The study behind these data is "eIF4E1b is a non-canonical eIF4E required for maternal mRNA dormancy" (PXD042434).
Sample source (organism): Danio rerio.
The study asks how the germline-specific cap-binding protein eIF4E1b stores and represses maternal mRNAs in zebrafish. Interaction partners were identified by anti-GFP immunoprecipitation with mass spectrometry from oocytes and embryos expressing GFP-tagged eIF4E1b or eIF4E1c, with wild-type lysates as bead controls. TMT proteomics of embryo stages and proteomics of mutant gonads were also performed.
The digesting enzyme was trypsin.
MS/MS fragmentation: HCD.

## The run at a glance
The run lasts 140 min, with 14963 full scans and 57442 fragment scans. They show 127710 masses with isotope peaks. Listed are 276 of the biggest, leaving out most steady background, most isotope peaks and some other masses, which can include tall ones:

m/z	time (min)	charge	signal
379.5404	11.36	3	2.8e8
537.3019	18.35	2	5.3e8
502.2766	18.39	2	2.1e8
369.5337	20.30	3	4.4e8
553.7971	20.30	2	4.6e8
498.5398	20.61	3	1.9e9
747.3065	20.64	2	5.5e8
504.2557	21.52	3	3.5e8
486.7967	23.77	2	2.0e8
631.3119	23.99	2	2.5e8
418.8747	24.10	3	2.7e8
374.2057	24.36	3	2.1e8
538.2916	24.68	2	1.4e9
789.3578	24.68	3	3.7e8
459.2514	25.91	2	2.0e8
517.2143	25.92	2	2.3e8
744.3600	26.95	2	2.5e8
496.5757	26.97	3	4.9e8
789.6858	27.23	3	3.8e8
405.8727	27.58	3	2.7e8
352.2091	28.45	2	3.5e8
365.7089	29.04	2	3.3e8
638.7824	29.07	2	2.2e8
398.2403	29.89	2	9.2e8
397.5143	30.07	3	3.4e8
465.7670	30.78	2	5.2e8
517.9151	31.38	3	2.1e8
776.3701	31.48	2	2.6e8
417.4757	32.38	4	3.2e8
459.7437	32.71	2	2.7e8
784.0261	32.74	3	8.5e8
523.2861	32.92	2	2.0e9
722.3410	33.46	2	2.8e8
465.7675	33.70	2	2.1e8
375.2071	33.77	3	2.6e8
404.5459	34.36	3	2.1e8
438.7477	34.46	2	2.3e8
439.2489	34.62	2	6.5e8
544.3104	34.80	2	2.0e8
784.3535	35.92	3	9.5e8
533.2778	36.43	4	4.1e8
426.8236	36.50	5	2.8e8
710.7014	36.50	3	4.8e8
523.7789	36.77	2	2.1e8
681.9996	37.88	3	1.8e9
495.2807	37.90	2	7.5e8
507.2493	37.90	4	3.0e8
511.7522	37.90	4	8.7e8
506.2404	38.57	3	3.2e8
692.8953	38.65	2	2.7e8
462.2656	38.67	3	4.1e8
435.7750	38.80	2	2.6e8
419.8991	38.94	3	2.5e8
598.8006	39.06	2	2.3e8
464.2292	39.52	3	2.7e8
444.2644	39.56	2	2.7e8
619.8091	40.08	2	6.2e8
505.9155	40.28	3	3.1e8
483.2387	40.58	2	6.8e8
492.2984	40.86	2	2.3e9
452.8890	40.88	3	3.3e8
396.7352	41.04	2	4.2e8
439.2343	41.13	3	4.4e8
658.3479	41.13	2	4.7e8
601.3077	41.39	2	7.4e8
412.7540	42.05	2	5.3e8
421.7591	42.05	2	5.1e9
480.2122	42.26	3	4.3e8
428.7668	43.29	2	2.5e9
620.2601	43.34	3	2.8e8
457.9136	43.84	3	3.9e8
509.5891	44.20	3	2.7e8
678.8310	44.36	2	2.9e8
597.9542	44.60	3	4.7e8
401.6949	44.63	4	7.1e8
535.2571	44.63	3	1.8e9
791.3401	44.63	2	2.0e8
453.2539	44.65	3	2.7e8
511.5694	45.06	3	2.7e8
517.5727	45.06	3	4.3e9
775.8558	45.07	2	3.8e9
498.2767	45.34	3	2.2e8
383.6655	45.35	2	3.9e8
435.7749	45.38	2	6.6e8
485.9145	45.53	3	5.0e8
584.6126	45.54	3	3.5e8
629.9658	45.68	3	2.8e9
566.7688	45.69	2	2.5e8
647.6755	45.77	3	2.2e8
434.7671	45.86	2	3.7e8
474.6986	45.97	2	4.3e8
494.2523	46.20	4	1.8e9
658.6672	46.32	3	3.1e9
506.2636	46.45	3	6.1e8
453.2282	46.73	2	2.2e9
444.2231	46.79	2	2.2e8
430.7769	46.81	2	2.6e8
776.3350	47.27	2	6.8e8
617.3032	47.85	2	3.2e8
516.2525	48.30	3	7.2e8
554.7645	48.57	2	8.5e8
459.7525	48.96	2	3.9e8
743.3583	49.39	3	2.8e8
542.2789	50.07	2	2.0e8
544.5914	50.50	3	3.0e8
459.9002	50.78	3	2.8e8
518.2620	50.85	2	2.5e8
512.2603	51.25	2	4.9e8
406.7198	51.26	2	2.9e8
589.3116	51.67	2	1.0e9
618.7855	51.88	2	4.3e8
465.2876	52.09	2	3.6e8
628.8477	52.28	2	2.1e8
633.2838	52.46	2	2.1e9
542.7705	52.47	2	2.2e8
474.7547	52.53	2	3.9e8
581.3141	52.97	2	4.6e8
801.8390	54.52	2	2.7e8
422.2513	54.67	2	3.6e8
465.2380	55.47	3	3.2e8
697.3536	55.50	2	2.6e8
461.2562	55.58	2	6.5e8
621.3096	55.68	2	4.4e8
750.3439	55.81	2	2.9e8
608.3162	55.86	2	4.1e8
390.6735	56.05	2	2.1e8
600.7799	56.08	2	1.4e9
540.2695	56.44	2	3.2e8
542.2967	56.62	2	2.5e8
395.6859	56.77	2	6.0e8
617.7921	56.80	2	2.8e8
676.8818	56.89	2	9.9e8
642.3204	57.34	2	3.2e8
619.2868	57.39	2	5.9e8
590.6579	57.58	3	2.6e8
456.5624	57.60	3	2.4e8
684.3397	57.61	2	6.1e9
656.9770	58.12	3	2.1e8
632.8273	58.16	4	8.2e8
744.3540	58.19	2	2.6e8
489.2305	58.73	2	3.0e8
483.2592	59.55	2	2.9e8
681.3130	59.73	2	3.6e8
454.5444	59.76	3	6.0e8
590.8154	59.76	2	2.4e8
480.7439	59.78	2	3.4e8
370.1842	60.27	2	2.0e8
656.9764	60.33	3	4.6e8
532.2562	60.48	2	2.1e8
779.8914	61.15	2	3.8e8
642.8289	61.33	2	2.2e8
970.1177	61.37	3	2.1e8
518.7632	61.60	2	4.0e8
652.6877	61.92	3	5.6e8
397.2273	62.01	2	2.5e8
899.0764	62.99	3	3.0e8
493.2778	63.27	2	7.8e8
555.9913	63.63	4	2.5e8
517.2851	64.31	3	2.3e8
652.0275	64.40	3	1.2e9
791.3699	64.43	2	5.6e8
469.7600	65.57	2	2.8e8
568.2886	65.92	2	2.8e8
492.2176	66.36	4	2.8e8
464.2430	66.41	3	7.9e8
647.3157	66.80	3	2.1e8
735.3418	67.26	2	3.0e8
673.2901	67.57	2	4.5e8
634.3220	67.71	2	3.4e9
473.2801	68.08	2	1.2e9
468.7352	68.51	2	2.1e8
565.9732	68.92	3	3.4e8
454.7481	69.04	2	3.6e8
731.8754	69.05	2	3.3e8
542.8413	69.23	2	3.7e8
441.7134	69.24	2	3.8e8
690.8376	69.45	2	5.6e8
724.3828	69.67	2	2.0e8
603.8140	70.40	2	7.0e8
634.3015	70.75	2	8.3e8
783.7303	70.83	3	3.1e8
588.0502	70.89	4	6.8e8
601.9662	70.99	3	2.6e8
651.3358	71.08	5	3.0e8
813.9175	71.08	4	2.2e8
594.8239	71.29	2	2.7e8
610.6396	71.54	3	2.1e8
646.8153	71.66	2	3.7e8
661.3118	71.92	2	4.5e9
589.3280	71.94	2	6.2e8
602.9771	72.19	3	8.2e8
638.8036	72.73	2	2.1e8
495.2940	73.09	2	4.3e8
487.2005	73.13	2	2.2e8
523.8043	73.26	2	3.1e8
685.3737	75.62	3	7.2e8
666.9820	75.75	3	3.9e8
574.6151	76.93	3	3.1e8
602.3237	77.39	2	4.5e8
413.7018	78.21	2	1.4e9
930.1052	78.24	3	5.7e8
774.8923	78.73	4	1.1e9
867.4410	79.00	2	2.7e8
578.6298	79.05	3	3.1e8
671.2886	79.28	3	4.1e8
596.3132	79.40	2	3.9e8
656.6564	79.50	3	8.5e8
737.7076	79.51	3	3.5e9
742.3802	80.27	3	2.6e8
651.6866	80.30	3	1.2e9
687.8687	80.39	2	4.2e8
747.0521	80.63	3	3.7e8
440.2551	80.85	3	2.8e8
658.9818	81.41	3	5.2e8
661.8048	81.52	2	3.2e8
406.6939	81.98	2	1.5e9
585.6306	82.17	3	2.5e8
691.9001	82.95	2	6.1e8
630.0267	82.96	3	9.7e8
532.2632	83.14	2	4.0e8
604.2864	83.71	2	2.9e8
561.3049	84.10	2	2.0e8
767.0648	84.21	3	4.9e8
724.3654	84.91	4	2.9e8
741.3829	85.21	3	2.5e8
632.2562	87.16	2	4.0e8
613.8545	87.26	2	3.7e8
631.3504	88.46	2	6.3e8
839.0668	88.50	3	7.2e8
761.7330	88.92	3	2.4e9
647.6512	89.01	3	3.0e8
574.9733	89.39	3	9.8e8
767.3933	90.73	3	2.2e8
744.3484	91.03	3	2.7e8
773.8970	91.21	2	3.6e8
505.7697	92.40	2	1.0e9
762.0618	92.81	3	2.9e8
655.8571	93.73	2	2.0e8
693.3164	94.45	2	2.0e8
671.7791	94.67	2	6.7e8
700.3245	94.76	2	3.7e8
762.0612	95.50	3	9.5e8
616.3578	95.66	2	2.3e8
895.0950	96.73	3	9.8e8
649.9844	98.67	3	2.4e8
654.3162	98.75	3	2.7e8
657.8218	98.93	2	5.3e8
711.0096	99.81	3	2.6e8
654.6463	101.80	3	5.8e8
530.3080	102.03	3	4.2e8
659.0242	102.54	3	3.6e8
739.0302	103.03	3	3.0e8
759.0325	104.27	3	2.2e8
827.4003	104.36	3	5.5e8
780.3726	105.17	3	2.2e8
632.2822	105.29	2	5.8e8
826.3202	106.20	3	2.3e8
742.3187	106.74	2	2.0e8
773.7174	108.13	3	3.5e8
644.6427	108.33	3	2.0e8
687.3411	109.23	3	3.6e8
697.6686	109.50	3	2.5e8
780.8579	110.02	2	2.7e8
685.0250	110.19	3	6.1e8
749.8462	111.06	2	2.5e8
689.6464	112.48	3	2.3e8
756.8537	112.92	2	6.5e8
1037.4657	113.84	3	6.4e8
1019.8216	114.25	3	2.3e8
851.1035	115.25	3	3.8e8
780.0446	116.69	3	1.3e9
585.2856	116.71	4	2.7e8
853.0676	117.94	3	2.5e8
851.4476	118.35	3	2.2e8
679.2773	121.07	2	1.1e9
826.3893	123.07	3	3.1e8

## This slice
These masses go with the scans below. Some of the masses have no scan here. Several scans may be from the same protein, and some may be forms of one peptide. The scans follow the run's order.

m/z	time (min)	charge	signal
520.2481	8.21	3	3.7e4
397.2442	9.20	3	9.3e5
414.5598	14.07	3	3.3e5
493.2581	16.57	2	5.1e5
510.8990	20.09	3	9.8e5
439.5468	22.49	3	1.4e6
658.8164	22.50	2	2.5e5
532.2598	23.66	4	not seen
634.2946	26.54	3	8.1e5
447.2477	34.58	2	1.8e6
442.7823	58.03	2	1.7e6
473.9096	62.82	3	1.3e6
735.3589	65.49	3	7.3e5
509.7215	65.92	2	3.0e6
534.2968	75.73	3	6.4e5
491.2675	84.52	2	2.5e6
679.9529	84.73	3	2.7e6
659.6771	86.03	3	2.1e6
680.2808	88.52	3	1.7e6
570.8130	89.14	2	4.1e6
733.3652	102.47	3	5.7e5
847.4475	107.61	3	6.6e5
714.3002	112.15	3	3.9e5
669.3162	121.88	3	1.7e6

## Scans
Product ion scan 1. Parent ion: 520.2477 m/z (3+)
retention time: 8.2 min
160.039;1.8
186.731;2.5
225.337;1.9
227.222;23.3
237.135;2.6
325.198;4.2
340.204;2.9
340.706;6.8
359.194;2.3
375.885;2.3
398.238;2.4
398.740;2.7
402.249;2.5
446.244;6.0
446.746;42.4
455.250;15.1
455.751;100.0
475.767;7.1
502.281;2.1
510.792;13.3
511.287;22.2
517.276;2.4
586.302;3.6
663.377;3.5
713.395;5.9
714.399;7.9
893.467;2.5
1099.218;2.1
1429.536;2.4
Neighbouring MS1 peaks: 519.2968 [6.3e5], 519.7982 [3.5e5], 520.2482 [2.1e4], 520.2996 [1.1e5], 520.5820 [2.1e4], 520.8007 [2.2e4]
Explained peaks: none made
Match: not identified

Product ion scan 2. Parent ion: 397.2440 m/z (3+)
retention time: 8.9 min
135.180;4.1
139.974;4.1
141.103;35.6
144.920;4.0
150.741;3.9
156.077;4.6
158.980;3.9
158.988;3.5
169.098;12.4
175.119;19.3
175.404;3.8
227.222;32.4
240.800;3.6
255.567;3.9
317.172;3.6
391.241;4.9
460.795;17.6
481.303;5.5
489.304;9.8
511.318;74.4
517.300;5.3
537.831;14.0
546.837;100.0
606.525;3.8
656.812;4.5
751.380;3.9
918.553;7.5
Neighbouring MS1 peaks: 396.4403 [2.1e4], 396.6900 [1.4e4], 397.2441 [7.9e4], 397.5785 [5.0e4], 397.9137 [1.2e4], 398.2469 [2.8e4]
Explained peaks: none made
Match: no reliable match

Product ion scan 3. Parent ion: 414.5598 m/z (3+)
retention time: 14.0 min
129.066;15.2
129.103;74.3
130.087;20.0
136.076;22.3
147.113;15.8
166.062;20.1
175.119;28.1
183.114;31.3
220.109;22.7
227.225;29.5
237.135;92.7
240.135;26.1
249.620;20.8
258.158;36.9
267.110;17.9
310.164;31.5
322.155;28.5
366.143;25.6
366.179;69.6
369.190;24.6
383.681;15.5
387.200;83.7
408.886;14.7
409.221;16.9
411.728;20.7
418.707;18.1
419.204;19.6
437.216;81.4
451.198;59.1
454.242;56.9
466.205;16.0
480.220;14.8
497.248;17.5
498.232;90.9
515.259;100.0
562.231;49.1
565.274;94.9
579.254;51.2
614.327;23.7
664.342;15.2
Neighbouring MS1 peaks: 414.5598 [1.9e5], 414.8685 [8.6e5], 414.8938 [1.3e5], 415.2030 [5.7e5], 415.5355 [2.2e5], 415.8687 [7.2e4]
Explained peaks:
- y(1) +K, 147.11
- y(7)(2+), 411.73
- y(1)-H2O, 129.10
- y(1)-NH3, 130.09
- b(2)-NH3, 240.14
- b(6)-NH3(2+), 383.68
- b(7)-H2O(2+), 418.71
- b(7)-NH3(2+), 419.20
- parent-NH3(3+), 408.89
- immonium Y, 136.08
- parent-NH3(3+) M+1, 409.22
Match: QKYPEHAIQK (0.60)
Protein: DNA replication licensing factor MCM5 (mcm5, Q6NV07), if the peptide is right
Likely interfering peptide: VHEAQVQEM[Oxidation]R (3+), giving y(1) 175.12, b(2) 237.14, y(2) 322.16, b(3) 366.18, b(4) 437.22, y(3) 451.20, b(5) 565.27, y(4) 579.25, b(6) 664.34

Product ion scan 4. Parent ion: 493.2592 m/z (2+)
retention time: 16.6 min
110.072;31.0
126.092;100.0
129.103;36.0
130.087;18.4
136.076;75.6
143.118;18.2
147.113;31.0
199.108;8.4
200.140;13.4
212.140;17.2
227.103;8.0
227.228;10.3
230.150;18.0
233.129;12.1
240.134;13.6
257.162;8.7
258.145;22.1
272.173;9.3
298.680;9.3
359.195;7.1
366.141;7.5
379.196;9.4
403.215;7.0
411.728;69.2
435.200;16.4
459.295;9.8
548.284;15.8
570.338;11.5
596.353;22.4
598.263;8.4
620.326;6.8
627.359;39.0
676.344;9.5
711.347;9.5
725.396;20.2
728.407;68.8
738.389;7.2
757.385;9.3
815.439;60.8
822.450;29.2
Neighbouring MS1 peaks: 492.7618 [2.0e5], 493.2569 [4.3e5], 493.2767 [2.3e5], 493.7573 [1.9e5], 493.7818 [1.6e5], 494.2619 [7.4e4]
Explained peaks:
- y(1) +K, 147.11
- y(4) +AIQ, 459.30
- y(4)(2+), 230.15
- y(5) +H, 596.35
- y(5)(2+), 298.68
- y(6) +E, 725.40
- y(7) +P, 822.45
- y(7)(2+), 411.73
- b(5), 598.26
- b(6) +I, 711.35
- y(1)-H2O, 129.10
- y(1)-NH3, 130.09
- y(2)-H2O, 257.16
- y(2)-NH3, 258.15
- y(7)-NH3(2+), 403.22
- a(2), 233.13
- internal-PE-CO, 199.11
- internal-PE, 227.10
- internal-PEHA, 435.20
- internal-PEHAI, 548.28
- internal-PEHAIQ, 676.34
- immonium H, 110.07
- immonium Y, 136.08
Match: YPEHAIQK (0.99)
Protein: DNA replication licensing factor MCM5 (mcm5, Q6NV07)

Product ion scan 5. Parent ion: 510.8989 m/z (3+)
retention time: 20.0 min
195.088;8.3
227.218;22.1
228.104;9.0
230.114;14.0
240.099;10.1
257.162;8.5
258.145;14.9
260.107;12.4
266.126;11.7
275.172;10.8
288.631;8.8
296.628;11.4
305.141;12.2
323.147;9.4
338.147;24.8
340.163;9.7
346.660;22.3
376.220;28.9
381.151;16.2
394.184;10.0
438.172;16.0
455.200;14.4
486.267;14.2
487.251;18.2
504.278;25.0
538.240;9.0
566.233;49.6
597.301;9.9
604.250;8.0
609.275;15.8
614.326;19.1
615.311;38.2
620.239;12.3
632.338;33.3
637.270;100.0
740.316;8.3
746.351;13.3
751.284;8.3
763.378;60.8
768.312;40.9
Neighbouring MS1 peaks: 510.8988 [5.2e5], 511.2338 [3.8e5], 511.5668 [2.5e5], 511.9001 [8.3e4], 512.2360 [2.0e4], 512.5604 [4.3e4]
Explained peaks:
- y(2) +QK, 275.17
- y(3) +T, 376.22
- y(4) +Q, 504.28
- y(5) +Q, 632.34
- y(6) +M, 763.38
- b(3) +DQH, 381.15
- b(4) +G, 438.17
- b(5) +Q, 566.23
- b(6) +A, 637.27
- b(7) +M, 768.31
- y(2)-H2O, 257.16
- y(2)-NH3, 258.15
- y(4)-H2O, 486.27
- y(4)-NH3, 487.25
- y(5)-H2O, 614.33
- y(5)-NH3, 615.31
- y(6)-NH3, 746.35
- b(6)-NH3, 620.24
- b(7)-NH3, 751.28
- a(5), 538.24
- a(6), 609.28
- a(7), 740.32
- internal-HG, 195.09
- internal-QT, 230.11
- internal-MQ, 260.11
- internal-QH, 266.13
- internal-QHG, 323.15
- internal-HGQA, 394.18
Match: DQHGQAMMQQTQK (0.99)
Protein: Serpin B6 (serpinb14, E7EXC4)

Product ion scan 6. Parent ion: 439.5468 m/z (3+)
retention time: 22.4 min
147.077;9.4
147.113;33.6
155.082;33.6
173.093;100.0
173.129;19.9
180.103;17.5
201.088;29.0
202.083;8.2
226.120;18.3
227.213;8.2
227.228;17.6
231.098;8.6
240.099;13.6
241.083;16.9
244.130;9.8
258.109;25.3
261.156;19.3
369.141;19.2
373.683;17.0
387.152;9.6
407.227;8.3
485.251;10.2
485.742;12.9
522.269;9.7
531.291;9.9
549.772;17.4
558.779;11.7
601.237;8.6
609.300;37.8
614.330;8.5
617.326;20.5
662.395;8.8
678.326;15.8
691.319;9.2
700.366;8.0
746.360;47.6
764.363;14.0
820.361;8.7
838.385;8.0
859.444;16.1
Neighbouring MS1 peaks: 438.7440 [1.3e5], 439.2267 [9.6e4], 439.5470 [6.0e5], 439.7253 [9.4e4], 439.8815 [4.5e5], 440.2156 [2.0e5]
Explained peaks:
- y(1) +K, 147.11
- y(2) +N, 261.16
- y(4) +NF, 522.27
- y(5) +S, 609.30
- y(6) +H, 746.36
- y(6)(2+), 373.68
- y(7) +I, 859.44
- y(9)(2+) +EQ, 558.78
- b(2) +AE, 201.09
- y(2)-NH3, 244.13
- y(8)-H2O(2+), 485.25
- y(8)-NH3(2+), 485.74
- y(9)-H2O(2+), 549.77
- a(2), 173.09
- internal-SN, 202.08
- internal-EQ-H2O, 240.10
- internal-EQ, 258.11
- internal-EEQ-H2O, 369.14
- internal-EEQ, 387.15
Match: AEEQIHSNFNK (0.99)
Protein: Serpin B6 (serpinb14, E7EXC4)

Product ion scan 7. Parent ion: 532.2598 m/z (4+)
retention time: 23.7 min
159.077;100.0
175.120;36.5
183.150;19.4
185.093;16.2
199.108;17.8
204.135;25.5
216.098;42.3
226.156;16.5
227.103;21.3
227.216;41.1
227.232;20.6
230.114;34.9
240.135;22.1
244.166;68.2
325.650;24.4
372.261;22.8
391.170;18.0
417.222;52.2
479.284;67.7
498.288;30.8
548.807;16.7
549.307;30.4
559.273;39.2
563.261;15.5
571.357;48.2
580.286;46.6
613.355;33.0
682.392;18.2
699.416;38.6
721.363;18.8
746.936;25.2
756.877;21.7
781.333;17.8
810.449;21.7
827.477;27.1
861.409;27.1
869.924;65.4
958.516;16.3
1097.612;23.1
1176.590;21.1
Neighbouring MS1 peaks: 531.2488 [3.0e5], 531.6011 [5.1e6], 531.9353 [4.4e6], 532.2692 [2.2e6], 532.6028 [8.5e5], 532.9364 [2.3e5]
Explained peaks:
- y(2) +PK, 244.17
- y(3) +K, 372.26
- y(5) +AQ, 571.36
- y(6) +Q, 699.42
- y(7) +Q, 827.48
- y(8) +M, 958.52
- y(10) +SM, 1176.59
- y(12)(2+) +HQ, 721.36
- y(13)(2+) +A, 756.88
- y(15)(2+) +PE, 869.92
- y(15)(3+), 580.29
- b(2) +SA, 159.08
- b(3) +G, 216.10
- y(2)-H2O, 226.16
- y(6)-NH3, 682.39
- y(7)-NH3, 810.45
- y(15)-NH3(2+), 861.41
- internal-TP, 199.11
- internal-PE, 227.10
- internal-GAT, 230.11
- internal-PEAHQ, 563.26
Match: SAGATPEAHQSMMQQAQKPK (0.99)
Protein: Serpin B6 (serpinb14, E7EXC4)

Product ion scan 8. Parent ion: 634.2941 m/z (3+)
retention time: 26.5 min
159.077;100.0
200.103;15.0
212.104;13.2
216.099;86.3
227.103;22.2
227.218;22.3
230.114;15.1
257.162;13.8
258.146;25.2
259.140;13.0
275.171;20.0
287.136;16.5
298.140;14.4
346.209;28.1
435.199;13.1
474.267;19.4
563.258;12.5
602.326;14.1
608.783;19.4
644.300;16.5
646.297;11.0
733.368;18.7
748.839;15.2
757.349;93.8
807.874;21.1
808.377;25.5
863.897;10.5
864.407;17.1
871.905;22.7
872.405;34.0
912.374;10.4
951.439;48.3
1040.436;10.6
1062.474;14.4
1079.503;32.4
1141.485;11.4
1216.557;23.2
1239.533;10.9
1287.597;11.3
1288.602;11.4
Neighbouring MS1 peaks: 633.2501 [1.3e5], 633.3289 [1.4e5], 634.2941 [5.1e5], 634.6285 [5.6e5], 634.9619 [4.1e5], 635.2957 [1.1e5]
Compared with scan 7, this peptide measures about 225.15 Da lighter. The peaks in common include scan 7's b(2) and b(3). Moved by the same mass: scan 7's y(5) to 346.21 (y(3) here), y(6) to 474.27 (y(4) here), y(7) to 602.33 (y(5) here), y(8) to 733.37 (y(6) here), y(10) to 951.44 (y(8) here).
Explained peaks:
- y(2) +QK, 275.17
- y(3) +A, 346.21
- y(4) +Q, 474.27
- y(5) +Q, 602.33
- y(6) +M, 733.37
- y(7) +M, 864.41
- y(8) +S, 951.44
- y(9) +Q, 1079.50
- y(10) +H, 1216.56
- y(10)(2+), 608.78
- y(11) +A, 1287.60
- y(11)(2+), 644.30
- y(13)(2+) +PE, 757.35
- y(14)(2+) +T, 807.87
- y(16)(2+) +GA, 871.91
- b(2) +SA, 159.08
- b(3) +G, 216.10
- b(4) +A, 287.14
- y(2)-H2O, 257.16
- y(2)-NH3, 258.15
- y(9)-NH3, 1062.47
- y(13)-NH3(2+), 748.84
- a(4), 259.14
- internal-QA, 200.10
- internal-GAT-H2O, 212.10
- internal-PE, 227.10
- internal-GAT, 230.11
- internal-PEA, 298.14
- internal-PEAH, 435.20
- internal-PEAHQ, 563.26
- y(14)(2+) M+1, 808.38
- y(16)(2+) M+1, 872.41
- y(11) M+1, 1288.60
Match: SAGATPEAHQSMMQQAQK (0.99)
Protein: Serpin B6 (serpinb14, E7EXC4)

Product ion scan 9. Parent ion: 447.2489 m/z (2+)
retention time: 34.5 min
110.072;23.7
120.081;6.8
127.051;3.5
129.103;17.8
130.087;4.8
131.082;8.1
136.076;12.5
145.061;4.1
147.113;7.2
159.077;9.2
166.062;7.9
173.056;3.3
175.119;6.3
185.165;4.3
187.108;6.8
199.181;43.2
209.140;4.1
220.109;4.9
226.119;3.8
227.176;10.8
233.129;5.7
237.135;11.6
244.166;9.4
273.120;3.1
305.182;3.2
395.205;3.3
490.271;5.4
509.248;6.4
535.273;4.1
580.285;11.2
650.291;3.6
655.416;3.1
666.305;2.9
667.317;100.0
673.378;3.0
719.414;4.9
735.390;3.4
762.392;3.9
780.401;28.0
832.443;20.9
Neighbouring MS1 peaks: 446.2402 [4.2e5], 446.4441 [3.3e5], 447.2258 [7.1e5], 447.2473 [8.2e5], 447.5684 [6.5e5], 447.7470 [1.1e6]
Explained peaks:
- y(1) +R, 175.12
- y(3) +YG, 395.21
- y(4) +N, 509.25
- y(5) +A, 580.29
- y(6) +S, 667.32
- y(7) +L, 780.40
- b(2) +IL, 227.18
- y(6)-NH3, 650.29
- y(7)-H2O, 762.39
- a(2), 199.18
- internal-SA-CO, 131.08
- internal-SA, 159.08
- internal-SAN, 273.12
- immonium Y, 136.08
Match: ILSANYGR (0.95)
Protein: Similar to Latrophilin-2 precursor (Calcium-independent alpha-latrotoxin receptor 2) (Latrophilin homolog 1) (Lectomedin-1) (si:dkey-90l23.1, A0AB13A981)

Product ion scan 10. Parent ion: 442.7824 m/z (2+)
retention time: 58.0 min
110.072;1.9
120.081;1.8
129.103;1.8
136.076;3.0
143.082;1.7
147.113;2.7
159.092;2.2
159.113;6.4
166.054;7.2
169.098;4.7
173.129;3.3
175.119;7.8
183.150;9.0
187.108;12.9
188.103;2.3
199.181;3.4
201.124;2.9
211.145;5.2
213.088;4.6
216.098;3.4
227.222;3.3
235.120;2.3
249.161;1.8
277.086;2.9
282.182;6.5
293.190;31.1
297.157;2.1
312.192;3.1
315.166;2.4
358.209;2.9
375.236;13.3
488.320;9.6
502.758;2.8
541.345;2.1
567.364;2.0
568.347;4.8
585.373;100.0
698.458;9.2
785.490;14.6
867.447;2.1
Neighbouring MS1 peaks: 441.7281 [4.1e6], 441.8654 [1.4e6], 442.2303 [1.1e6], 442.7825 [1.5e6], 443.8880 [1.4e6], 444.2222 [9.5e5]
Explained peaks:
- y(1) +R, 175.12
- y(3) +TV, 375.24
- y(4) +I, 488.32
- y(5) +P, 585.37
- y(5)(2+), 293.19
- y(6) +I, 698.46
- y(7) +S, 785.49
- b(2) +VS, 187.11
- y(3)-NH3, 358.21
- y(5)-H2O, 567.36
- y(5)-NH3, 568.35
- b(2)-H2O, 169.10
- b(3)-H2O, 282.18
- a(2), 159.11
- internal-SI-CO, 173.13
- internal-IP-CO, 183.15
- internal-SI, 201.12
- internal-IP, 211.15
- internal-PIT, 312.19
Match: VSIPITVR (0.99)
Protein: DNA replication licensing factor MCM5 (mcm5, Q6NV07)

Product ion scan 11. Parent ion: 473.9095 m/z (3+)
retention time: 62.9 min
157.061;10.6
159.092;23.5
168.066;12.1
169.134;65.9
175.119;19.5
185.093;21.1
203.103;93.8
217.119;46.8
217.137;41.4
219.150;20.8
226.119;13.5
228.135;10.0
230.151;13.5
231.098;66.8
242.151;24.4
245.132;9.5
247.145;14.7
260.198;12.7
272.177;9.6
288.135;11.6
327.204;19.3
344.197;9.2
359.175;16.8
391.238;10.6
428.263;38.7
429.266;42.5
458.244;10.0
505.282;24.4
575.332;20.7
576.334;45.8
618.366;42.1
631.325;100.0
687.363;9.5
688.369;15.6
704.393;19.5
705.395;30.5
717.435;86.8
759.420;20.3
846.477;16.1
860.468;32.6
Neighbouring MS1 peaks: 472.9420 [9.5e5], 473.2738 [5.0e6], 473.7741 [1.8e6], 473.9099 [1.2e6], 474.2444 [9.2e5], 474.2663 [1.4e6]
Explained peaks:
- y(1) +R, 175.12
- y(5), 631.33
- y(6) +K, 759.42
- y(7) +T, 860.47
- b(2) +LM, 245.13
- a(2), 217.14
- internal-TKP, 327.20
- immonium W, 159.09
Match: LMEWTKPEVMR (0.99)
Protein: Serpin B6 (serpinb14, E7EXC4)

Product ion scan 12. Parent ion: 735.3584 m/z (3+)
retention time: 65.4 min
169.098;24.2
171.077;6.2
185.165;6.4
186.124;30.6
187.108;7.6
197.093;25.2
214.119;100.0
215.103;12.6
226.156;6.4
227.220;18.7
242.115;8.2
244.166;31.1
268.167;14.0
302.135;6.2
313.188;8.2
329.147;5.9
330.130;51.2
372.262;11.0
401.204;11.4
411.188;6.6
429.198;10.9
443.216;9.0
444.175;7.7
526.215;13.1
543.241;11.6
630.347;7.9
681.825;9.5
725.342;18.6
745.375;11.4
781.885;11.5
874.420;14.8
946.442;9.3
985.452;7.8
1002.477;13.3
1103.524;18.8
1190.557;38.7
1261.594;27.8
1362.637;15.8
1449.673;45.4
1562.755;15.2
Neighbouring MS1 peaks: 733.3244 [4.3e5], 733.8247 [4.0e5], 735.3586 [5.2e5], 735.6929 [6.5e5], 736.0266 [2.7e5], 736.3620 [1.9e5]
Explained peaks:
- y(2) +PK, 244.17
- y(3) +K, 372.26
- y(5) +EE, 630.35
- y(6) +D, 745.38
- y(7) +E, 874.42
- y(8) +Q, 1002.48
- y(9) +T, 1103.52
- y(10) +S, 1190.56
- y(11) +A, 1261.59
- y(12) +T, 1362.64
- y(12)(2+), 681.83
- y(13) +S, 1449.67
- y(13)(2+), 725.34
- y(14) +I, 1562.76
- y(14)(2+), 781.89
- y(17)(2+) +DDV, 946.44
- b(2) +VN, 214.12
- b(3) +V, 313.19
- b(5) +DD, 543.24
- y(2)-H2O, 226.16
- y(7)-NH3(2+), 429.20
- y(8)-NH3, 985.45
- b(2)-NH3, 197.09
- b(4)-NH3, 411.19
- b(5)-NH3, 526.22
- a(2), 186.12
- internal-VD-CO, 187.11
- internal-VD, 215.10
- internal-NVD, 329.15
- internal-VDD, 330.13
- internal-DDVI, 443.22
- internal-NVDD, 444.18
Match: VNVDDVISTASTQEDEEKPK (0.99)
Protein: TATA-binding protein-associated factor 172 (btaf1, A0A8M2BGW0)

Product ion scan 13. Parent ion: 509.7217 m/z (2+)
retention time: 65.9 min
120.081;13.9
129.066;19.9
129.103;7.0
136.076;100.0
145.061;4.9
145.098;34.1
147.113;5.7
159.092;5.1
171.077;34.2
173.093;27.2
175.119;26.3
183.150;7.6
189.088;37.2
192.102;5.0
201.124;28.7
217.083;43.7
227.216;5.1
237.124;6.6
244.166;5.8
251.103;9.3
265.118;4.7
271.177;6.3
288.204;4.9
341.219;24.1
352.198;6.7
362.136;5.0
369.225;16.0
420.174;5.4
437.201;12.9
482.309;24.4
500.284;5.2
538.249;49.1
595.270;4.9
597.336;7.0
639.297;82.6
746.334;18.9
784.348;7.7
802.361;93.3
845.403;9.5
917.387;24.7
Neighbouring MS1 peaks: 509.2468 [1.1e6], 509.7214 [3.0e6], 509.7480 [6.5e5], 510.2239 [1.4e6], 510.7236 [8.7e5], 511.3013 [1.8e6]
Explained peaks:
- y(1) +R, 175.12
- y(2) +L, 288.20
- y(3) +C[+45.9877], 437.20
- y(4) +T, 538.25
- y(5) +T, 639.30
- y(6) +Y, 802.36
- y(7) +D, 917.39
- b(2) +TD, 217.08
- y(2)-NH3, 271.18
- y(3)-NH3, 420.17
- y(6)-H2O, 784.35
- b(3)-H2O, 362.14
- a(2), 189.09
- internal-YT-CO, 237.12
- internal-YT, 265.12
- immonium Y, 136.08
Match: TDYTTC[+45.9877]LR (0.90)
Protein: Similar to Latrophilin-2 precursor (Calcium-independent alpha-latrotoxin receptor 2) (Latrophilin homolog 1) (Lectomedin-1) (si:dkey-90l23.1, A0AB13A981)

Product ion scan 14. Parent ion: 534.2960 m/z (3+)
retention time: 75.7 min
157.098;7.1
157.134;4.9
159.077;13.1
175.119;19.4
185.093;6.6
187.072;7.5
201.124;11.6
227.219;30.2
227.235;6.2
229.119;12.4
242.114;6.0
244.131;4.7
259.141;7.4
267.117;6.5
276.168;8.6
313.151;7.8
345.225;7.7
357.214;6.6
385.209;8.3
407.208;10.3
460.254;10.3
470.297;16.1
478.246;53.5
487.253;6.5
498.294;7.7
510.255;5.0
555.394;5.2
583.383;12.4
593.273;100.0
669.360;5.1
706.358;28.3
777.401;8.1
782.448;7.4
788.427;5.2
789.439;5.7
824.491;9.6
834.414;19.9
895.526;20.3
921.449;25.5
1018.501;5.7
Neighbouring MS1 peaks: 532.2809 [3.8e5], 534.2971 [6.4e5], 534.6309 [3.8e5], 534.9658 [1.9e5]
Explained peaks:
- y(1) +R, 175.12
- y(2) +T, 276.17
- y(3) +M, 407.21
- y(4) +A, 478.25
- y(5) +D, 593.27
- y(6) +I, 706.36
- y(7) +A, 777.40
- y(8) +G, 834.41
- y(9) +S, 921.45
- y(10) +P, 1018.50
- b(3) +IKD, 357.21
- b(4) +L, 470.30
- b(5) +L, 583.38
- b(8) +PSG, 824.49
- b(9) +A, 895.53
- y(2)-NH3, 259.14
- internal-PS-CO, 157.10
- internal-DA-CO, 159.08
- internal-PS, 185.09
- internal-DA, 187.07
- internal-DL-CO, 201.12
- internal-DL, 229.12
- internal-PSG, 242.11
- internal-KD, 244.13
- internal-PSGA, 313.15
Match: IKDLLPSGAIDAMTR (0.99)
Protein: Serpin B6 (serpinb14, E7EXC4)

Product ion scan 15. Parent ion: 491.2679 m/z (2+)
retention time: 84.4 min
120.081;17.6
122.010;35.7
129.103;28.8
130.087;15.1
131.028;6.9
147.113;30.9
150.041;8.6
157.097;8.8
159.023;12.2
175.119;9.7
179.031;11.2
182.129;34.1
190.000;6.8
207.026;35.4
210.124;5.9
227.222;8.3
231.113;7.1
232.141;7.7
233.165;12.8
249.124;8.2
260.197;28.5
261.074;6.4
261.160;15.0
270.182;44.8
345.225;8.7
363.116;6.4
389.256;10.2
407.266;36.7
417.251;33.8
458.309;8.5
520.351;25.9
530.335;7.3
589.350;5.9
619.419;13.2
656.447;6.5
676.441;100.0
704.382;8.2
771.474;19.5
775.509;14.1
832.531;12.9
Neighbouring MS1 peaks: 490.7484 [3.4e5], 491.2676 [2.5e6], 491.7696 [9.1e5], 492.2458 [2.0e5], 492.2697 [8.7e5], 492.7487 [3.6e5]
Explained peaks:
- y(1) +K, 147.11
- y(2) +I, 260.20
- y(3) +F, 407.27
- y(4) +I, 520.35
- y(5) +V, 619.42
- y(6) +G, 676.44
- y(7) +V, 775.51
- y(8) +G, 832.53
- b(2) +C[+45.9877]G, 207.03
- b(4) +VG, 363.12
- y(1)-H2O, 129.10
- y(1)-NH3, 130.09
- y(3)-H2O, 389.26
- a(1), 122.01
- a(2), 179.03
- internal-GV, 157.10
- internal-IF-CO, 233.17
- internal-IF, 261.16
- internal-GVI, 270.18
- internal-GVIF, 417.25
- immonium F, 120.08
Match: C[+45.9877]GVGVIFIK (0.90)
Protein: Similar to Latrophilin-2 precursor (Calcium-independent alpha-latrotoxin receptor 2) (Latrophilin homolog 1) (Lectomedin-1) (si:dkey-90l23.1, A0AB13A981)

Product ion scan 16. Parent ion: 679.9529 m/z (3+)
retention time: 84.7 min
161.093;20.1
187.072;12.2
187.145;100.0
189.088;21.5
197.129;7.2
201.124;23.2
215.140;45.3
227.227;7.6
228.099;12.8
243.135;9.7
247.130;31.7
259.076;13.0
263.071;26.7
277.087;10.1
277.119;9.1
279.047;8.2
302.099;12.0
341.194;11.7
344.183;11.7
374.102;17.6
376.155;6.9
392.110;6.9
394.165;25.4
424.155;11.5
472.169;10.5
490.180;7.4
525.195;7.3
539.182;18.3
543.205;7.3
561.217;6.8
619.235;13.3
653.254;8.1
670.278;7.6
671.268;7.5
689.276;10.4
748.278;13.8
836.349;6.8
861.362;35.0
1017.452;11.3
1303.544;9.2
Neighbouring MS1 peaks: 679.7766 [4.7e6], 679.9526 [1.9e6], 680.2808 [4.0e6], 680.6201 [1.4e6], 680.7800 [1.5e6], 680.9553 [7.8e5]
Explained peaks:
- y(3) +HGK, 341.19
- y(5) +C[+45.9877]E, 619.24
- y(6) +E, 748.28
- y(7) +L, 861.36
- y(9) +GV, 1017.45
- y(12) +GDN, 1303.54
- b(2) +TI, 215.14
- b(3) +E, 344.18
- b(2)-H2O, 197.13
- a(2), 187.15
- internal-EG, 187.07
- internal-IE, 243.14
- internal-C[+45.9877]E, 279.05
- internal-EGD, 302.10
Match: TIEIC[+45.9877]EGDNGVLEC[+45.9877]EHGK (0.90)
Protein: Similar to Latrophilin-2 precursor (Calcium-independent alpha-latrotoxin receptor 2) (Latrophilin homolog 1) (Lectomedin-1) (si:dkey-90l23.1, A0AB13A981)
Likely interfering peptide: STGEDAQFEM[Oxidation]DI (2+), giving b(2) 189.09, y(2) 247.13, y(3) 394.17, b(5) 490.18, b(6) 561.22, y(5) 670.28, b(7) 689.28, b(8) 836.35

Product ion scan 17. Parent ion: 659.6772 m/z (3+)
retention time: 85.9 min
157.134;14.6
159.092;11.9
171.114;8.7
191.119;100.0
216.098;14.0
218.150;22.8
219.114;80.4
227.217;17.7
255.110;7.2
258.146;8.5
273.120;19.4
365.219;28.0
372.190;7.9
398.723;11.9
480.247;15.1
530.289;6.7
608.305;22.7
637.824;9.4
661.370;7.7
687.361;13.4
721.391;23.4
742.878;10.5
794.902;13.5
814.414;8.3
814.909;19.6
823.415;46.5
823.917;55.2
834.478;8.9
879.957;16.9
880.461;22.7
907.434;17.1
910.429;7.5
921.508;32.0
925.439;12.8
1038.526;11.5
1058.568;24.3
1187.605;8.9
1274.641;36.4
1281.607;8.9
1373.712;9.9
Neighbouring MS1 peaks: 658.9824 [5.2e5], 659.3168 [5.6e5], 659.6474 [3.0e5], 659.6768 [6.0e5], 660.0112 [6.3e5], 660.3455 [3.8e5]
Explained peaks:
- y(2) +AK, 218.15
- y(3) +F, 365.22
- y(4) +D, 480.25
- y(5) +Q, 608.31
- y(6) +I, 721.39
- y(7) +I, 834.48
- y(8) +S, 921.51
- y(9) +H, 1058.57
- y(10) +E, 1187.61
- y(11) +S, 1274.64
- y(11)(2+), 637.82
- y(12) +V, 1373.71
- y(12)(2+), 687.36
- y(14)(2+) +SQ, 794.90
- y(15)(2+) +G, 823.42
- y(16)(2+) +I, 879.96
- b(2) +FA, 219.11
- y(13)-NH3(2+), 742.88
- y(15)-H2O(2+), 814.41
- y(15)-NH3(2+), 814.91
- a(2), 191.12
- internal-IG, 171.11
- internal-SQ, 216.10
- internal-GSQ-H2O, 255.11
- internal-IGS, 258.15
- internal-GSQ, 273.12
- internal-GSQV, 372.19
- y(15)(2+) M+1, 823.92
- y(16)(2+) M+1, 880.46
Match: FAIGSQVSEHSIIQDFAK (0.99)
Protein: DNA replication licensing factor MCM5 (mcm5, Q6NV07)

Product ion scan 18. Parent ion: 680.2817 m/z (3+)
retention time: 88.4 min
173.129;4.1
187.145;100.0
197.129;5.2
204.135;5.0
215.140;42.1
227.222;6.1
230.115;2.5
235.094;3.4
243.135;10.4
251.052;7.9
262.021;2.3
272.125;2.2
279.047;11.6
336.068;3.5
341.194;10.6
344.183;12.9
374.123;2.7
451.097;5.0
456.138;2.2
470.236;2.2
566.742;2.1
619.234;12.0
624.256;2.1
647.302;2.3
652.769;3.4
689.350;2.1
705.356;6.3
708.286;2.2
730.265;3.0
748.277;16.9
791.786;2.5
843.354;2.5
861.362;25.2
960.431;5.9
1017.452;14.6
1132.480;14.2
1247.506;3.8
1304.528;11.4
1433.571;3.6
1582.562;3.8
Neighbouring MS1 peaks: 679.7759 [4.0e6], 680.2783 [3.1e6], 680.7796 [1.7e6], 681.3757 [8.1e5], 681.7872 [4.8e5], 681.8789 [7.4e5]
Against scan 16, the neutral mass is about 0.99 Da heavier. The peaks in common include scan 16's b(2), b(3), y(3), y(5), y(6), y(7) and y(9). Shifted by that mass: scan 16's y(12) to 1304.53.
Explained peaks:
- y(2) +GK, 204.14
- y(3) +H, 341.19
- y(4) +E, 470.24
- y(5) +C[+45.9877], 619.23
- y(6) +E, 748.28
- y(7) +L, 861.36
- y(8) +V, 960.43
- y(9) +G, 1017.45
- y(10) +N[+0.9840], 1132.48
- y(10)(2+), 566.74
- y(11) +D, 1247.51
- y(11)(2+), 624.26
- y(12) +G, 1304.53
- y(12)(2+), 652.77
- y(13) +E, 1433.57
- y(14) +C[+45.9877], 1582.56
- y(14)(2+), 791.79
- b(2) +TI, 215.14
- b(3) +E, 344.18
- y(6)-H2O, 730.27
- y(7)-H2O, 843.35
- y(13)-H2O(2+), 708.29
- b(2)-H2O, 197.13
- a(2), 187.15
- internal-IE, 243.14
- internal-C[+45.9877]E-CO, 251.05
- internal-N[+0.9840]GV, 272.13
- internal-C[+45.9877]E, 279.05
- internal-C[+45.9877]EG, 336.07
- internal-C[+45.9877]EGD, 451.10
Match: TIEIC[+45.9877]EGDN[+0.9840]GVLEC[+45.9877]EHGK (0.90)
Protein: Similar to Latrophilin-2 precursor (Calcium-independent alpha-latrotoxin receptor 2) (Latrophilin homolog 1) (Lectomedin-1) (si:dkey-90l23.1, A0AB13A981)

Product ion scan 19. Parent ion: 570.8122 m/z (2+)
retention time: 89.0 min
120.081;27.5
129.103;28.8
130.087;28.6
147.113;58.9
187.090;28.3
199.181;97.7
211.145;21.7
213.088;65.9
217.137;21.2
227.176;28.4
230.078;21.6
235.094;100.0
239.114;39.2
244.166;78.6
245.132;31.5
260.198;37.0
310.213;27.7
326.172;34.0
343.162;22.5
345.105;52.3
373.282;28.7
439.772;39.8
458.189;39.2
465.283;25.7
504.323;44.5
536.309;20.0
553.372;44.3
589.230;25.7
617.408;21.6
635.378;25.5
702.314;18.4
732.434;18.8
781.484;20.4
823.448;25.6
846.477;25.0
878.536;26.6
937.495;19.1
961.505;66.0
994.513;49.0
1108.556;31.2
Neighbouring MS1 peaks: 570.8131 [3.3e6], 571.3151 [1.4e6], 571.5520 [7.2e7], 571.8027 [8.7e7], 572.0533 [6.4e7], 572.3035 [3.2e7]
Explained peaks:
- y(1) +K, 147.11
- y(2) +P, 244.17
- y(5) +PLV, 553.37
- y(7) +DI, 781.48
- y(8) +P, 878.54
- y(8)(2+), 439.77
- b(9), 994.51
- y(1)-H2O, 129.10
- y(1)-NH3, 130.09
- a(2), 235.09
- internal-PLV, 310.21
- internal-LPD, 326.17
- internal-PDIPL, 536.31
- internal-PDIPLV, 635.38
Match: C[+45.9877]LPDIPLVPK (0.80)
Protein: Similar to Latrophilin-2 precursor (Calcium-independent alpha-latrotoxin receptor 2) (Latrophilin homolog 1) (Lectomedin-1) (si:dkey-90l23.1, A0AB13A981), if the peptide is right
Likely interfering peptide: IITHPNFNGNTLDNDIMLIK (4+), giving b(2) 227.18, y(2) 260.20, y(3) 373.28, b(4) 465.28, y(4) 504.32, y(5) 617.41, y(6) 732.43, b(7) 823.45, y(7) 846.48, b(8) 937.50, y(8) 961.51, b(10) 1108.56

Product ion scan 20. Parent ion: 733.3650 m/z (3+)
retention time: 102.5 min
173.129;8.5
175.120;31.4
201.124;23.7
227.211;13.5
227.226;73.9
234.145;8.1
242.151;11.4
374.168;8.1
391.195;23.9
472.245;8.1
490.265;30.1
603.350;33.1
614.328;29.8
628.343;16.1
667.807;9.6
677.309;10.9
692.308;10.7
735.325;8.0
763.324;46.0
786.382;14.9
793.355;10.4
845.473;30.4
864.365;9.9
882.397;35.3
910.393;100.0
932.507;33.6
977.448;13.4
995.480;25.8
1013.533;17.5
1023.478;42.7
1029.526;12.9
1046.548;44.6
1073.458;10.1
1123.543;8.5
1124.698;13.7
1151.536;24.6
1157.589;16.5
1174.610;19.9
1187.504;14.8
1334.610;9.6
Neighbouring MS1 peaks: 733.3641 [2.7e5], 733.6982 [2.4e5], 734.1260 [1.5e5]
Explained peaks:
- y(1) +R, 175.12
- y(3) +SE, 391.20
- y(4) +V, 490.27
- y(5) +L, 603.35
- y(7) +LE, 845.47
- y(8) +S, 932.51
- y(9) +N, 1046.55
- y(10) +Q, 1174.61
- b(5), 614.33
- b(6) +C[+45.9877], 763.32
- b(7) +F, 910.39
- b(8) +L, 1023.48
- b(9) +Q, 1151.54
- y(3)-NH3, 374.17
- y(9)-NH3, 1029.53
- y(10)-NH3, 1157.59
- b(11)-H2O, 1334.61
- b(11)-H2O(2+), 667.81
- a(6), 735.33
- a(7), 882.40
- a(8), 995.48
- a(9), 1123.54
- internal-SL-CO, 173.13
- internal-SL, 201.12
- internal-LQ, 242.15
Match: RLNTEC[+45.9877]FLQNSLELVSER isolated at M+1 (0.90)
Protein: Similar to Latrophilin-2 precursor (Calcium-independent alpha-latrotoxin receptor 2) (Latrophilin homolog 1) (Lectomedin-1) (si:dkey-90l23.1, A0AB13A981)

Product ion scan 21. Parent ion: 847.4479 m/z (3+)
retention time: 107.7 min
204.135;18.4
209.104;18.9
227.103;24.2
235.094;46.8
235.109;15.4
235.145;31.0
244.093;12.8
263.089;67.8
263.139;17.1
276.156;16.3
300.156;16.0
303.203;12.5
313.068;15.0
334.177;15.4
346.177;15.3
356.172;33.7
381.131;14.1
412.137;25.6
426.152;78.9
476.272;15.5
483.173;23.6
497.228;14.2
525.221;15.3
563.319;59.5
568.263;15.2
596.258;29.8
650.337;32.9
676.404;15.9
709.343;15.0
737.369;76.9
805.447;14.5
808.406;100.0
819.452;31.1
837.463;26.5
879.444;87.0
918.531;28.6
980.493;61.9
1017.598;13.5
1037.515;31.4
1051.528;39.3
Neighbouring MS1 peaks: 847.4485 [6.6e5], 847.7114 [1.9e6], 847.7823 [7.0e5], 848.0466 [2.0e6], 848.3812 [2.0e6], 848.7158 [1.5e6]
Explained peaks:
- y(2) +GK, 204.14
- y(3) +V, 303.20
- y(5) +PY, 563.32
- y(6) +L, 676.40
- y(7) +E, 805.45
- y(8) +L, 918.53
- y(9) +V, 1017.60
- b(2) +AH, 209.10
- b(3) +F, 356.17
- b(8), 837.46
- b(8)-H2O, 819.45
Match: AHFPLASIPEMNSQVLELPYVGK (0.90)
Protein: Serpin B6 (serpinb14, E7EXC4)

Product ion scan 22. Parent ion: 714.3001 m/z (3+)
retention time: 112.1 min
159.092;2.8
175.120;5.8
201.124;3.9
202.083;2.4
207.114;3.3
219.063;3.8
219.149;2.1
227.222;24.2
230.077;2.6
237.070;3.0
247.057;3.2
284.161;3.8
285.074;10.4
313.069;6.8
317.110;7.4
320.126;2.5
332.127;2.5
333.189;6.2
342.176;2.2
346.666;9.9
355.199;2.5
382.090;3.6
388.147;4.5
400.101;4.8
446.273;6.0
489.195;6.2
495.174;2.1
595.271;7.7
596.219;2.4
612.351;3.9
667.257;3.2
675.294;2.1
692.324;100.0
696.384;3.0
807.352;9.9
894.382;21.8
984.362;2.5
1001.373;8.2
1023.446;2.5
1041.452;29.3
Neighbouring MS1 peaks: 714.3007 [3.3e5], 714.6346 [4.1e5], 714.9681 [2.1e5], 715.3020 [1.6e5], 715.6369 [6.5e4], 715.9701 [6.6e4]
Explained peaks:
- y(1) +R, 175.12
- y(3) +GT, 333.19
- y(4) +L, 446.27
- y(5) +C[+45.9877], 595.27
- y(6) +P, 692.32
- y(6)(2+), 346.67
- y(7) +D, 807.35
- y(8) +S, 894.38
- y(9) +F, 1041.45
- b(2) +YC[+45.9877], 313.07
- b(3) +S, 400.10
- b(9), 1001.37
- y(6)-NH3, 675.29
- y(9)-H2O, 1023.45
- b(3)-H2O, 382.09
- b(4)-H2O, 495.17
- b(5)-H2O, 596.22
- b(6)-H2O, 667.26
- a(2), 285.07
- internal-SL, 201.12
- internal-SN, 202.08
- internal-PC[+45.9877]-CO, 219.06
- internal-ND, 230.08
- internal-PC[+45.9877], 247.06
- internal-SND, 317.11
- internal-ASND, 388.15
Match: YC[+45.9877]SLTASNDVFSDPC[+45.9877]LGTR (0.90)
Protein: Similar to Latrophilin-2 precursor (Calcium-independent alpha-latrotoxin receptor 2) (Latrophilin homolog 1) (Lectomedin-1) (si:dkey-90l23.1, A0AB13A981)

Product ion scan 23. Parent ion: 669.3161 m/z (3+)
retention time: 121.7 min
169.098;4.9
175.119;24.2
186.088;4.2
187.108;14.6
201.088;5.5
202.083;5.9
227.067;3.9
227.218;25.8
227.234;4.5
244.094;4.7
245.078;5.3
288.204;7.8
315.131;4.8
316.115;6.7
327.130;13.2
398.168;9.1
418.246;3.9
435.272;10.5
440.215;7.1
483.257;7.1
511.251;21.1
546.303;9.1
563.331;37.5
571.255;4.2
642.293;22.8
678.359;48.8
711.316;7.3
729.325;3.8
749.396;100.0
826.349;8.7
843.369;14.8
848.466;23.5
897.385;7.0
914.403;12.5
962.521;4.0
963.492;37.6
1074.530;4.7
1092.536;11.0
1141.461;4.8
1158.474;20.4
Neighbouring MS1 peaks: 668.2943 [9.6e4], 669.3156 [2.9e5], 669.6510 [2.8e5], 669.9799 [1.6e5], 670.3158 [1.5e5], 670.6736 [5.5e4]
Explained peaks:
- y(1) +R, 175.12
- y(2) +L, 288.20
- y(3) +F, 435.27
- y(4) +Q, 563.33
- y(5) +D, 678.36
- y(6) +A, 749.40
- y(7) +V, 848.47
- y(8) +D, 963.49
- y(9) +E, 1092.54
- b(2) +AP, 169.10
- b(4) +ND, 398.17
- b(5) +L, 511.25
- b(6) +M, 642.29
- b(7) +S, 729.33
- b(8) +N, 843.37
- b(9) +A, 914.40
- b(11) +ED, 1158.47
- y(3)-NH3, 418.25
- y(4)-NH3, 546.30
- y(9)-H2O, 1074.53
- b(7)-H2O, 711.32
- b(8)-NH3, 826.35
- b(9)-NH3, 897.39
- a(5), 483.26
- internal-NA, 186.09
- internal-AE, 201.09
- internal-SN, 202.08
- internal-ED-H2O, 227.07
- internal-DQ, 244.09
- internal-ED, 245.08
- internal-NAE, 315.13
- internal-AED, 316.12
- internal-PND, 327.13
- internal-PNDL, 440.22
- internal-PNDLM, 571.26
Match: APNDLMSNAEDVADQFLR (0.98)
Protein: Surfeit locus protein 4 (surf4l, Q6DGJ8)

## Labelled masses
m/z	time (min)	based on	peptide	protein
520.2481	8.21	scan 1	unlabelled	-
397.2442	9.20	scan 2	unlabelled	-
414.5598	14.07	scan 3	QKYPEHAIQK (uncertain)	mcm5, if the peptide is right
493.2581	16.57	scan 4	YPEHAIQK	mcm5
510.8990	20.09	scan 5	DQHGQAMMQQTQK	serpinb14
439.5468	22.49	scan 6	AEEQIHSNFNK	serpinb14
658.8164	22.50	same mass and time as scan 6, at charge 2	AEEQIHSNFNK	serpinb14
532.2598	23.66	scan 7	SAGATPEAHQSMMQQAQKPK	serpinb14
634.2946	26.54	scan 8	SAGATPEAHQSMMQQAQK	serpinb14
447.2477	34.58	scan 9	ILSANYGR	si:dkey-90l23.1
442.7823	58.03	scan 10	VSIPITVR	mcm5
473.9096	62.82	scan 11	LMEWTKPEVMR	serpinb14
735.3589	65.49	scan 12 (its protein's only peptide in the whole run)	VNVDDVISTASTQEDEEKPK	btaf1 (rests on one peptide)
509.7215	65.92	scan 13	TDYTTC[+45.9877]LR	si:dkey-90l23.1
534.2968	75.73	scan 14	IKDLLPSGAIDAMTR	serpinb14
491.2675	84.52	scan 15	C[+45.9877]GVGVIFIK	si:dkey-90l23.1
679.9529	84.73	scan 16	TIEIC[+45.9877]EGDNGVLEC[+45.9877]EHGK	si:dkey-90l23.1
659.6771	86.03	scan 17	FAIGSQVSEHSIIQDFAK	mcm5
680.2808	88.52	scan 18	TIEIC[+45.9877]EGDN[+0.9840]GVLEC[+45.9877]EHGK	si:dkey-90l23.1
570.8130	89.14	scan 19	C[+45.9877]LPDIPLVPK (uncertain)	si:dkey-90l23.1, if the peptide is right
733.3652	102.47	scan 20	RLNTEC[+45.9877]FLQNSLELVSER isolated at M+1	si:dkey-90l23.1
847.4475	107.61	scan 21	AHFPLASIPEMNSQVLELPYVGK	serpinb14
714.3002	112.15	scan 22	YC[+45.9877]SLTASNDVFSDPC[+45.9877]LGTR	si:dkey-90l23.1
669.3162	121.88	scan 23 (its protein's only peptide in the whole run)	APNDLMSNAEDVADQFLR	surf4l (rests on one peptide)

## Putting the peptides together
- Scans 4, 10 and 17: 3 peptides of DNA replication licensing factor MCM5 (mcm5, Q6NV07). These scans cover residues 606-613, 685-702 and 705-712 of its 736 residues. Scan 3 may belong here too.
- Scans 5, 6, 7, 8, 11, 14 and 21: 7 peptides of Serpin B6 (serpinb14, E7EXC4). These scans cover residues 66-85, 90-102, 120-130, 202-216, 260-282 and 313-323 of its 437 residues.
- Scans 9, 13, 15, 16, 18, 20 and 22: 6 peptides of Similar to Latrophilin-2 precursor (Calcium-independent alpha-latrotoxin receptor 2) (Latrophilin homolog 1) (Lectomedin-1) (si:dkey-90l23.1, A0AB13A981). These scans cover residues 51-59, 131-148, 151-166, 173-190 and 195-213 of its 227 residues. Scan 19 may belong here too.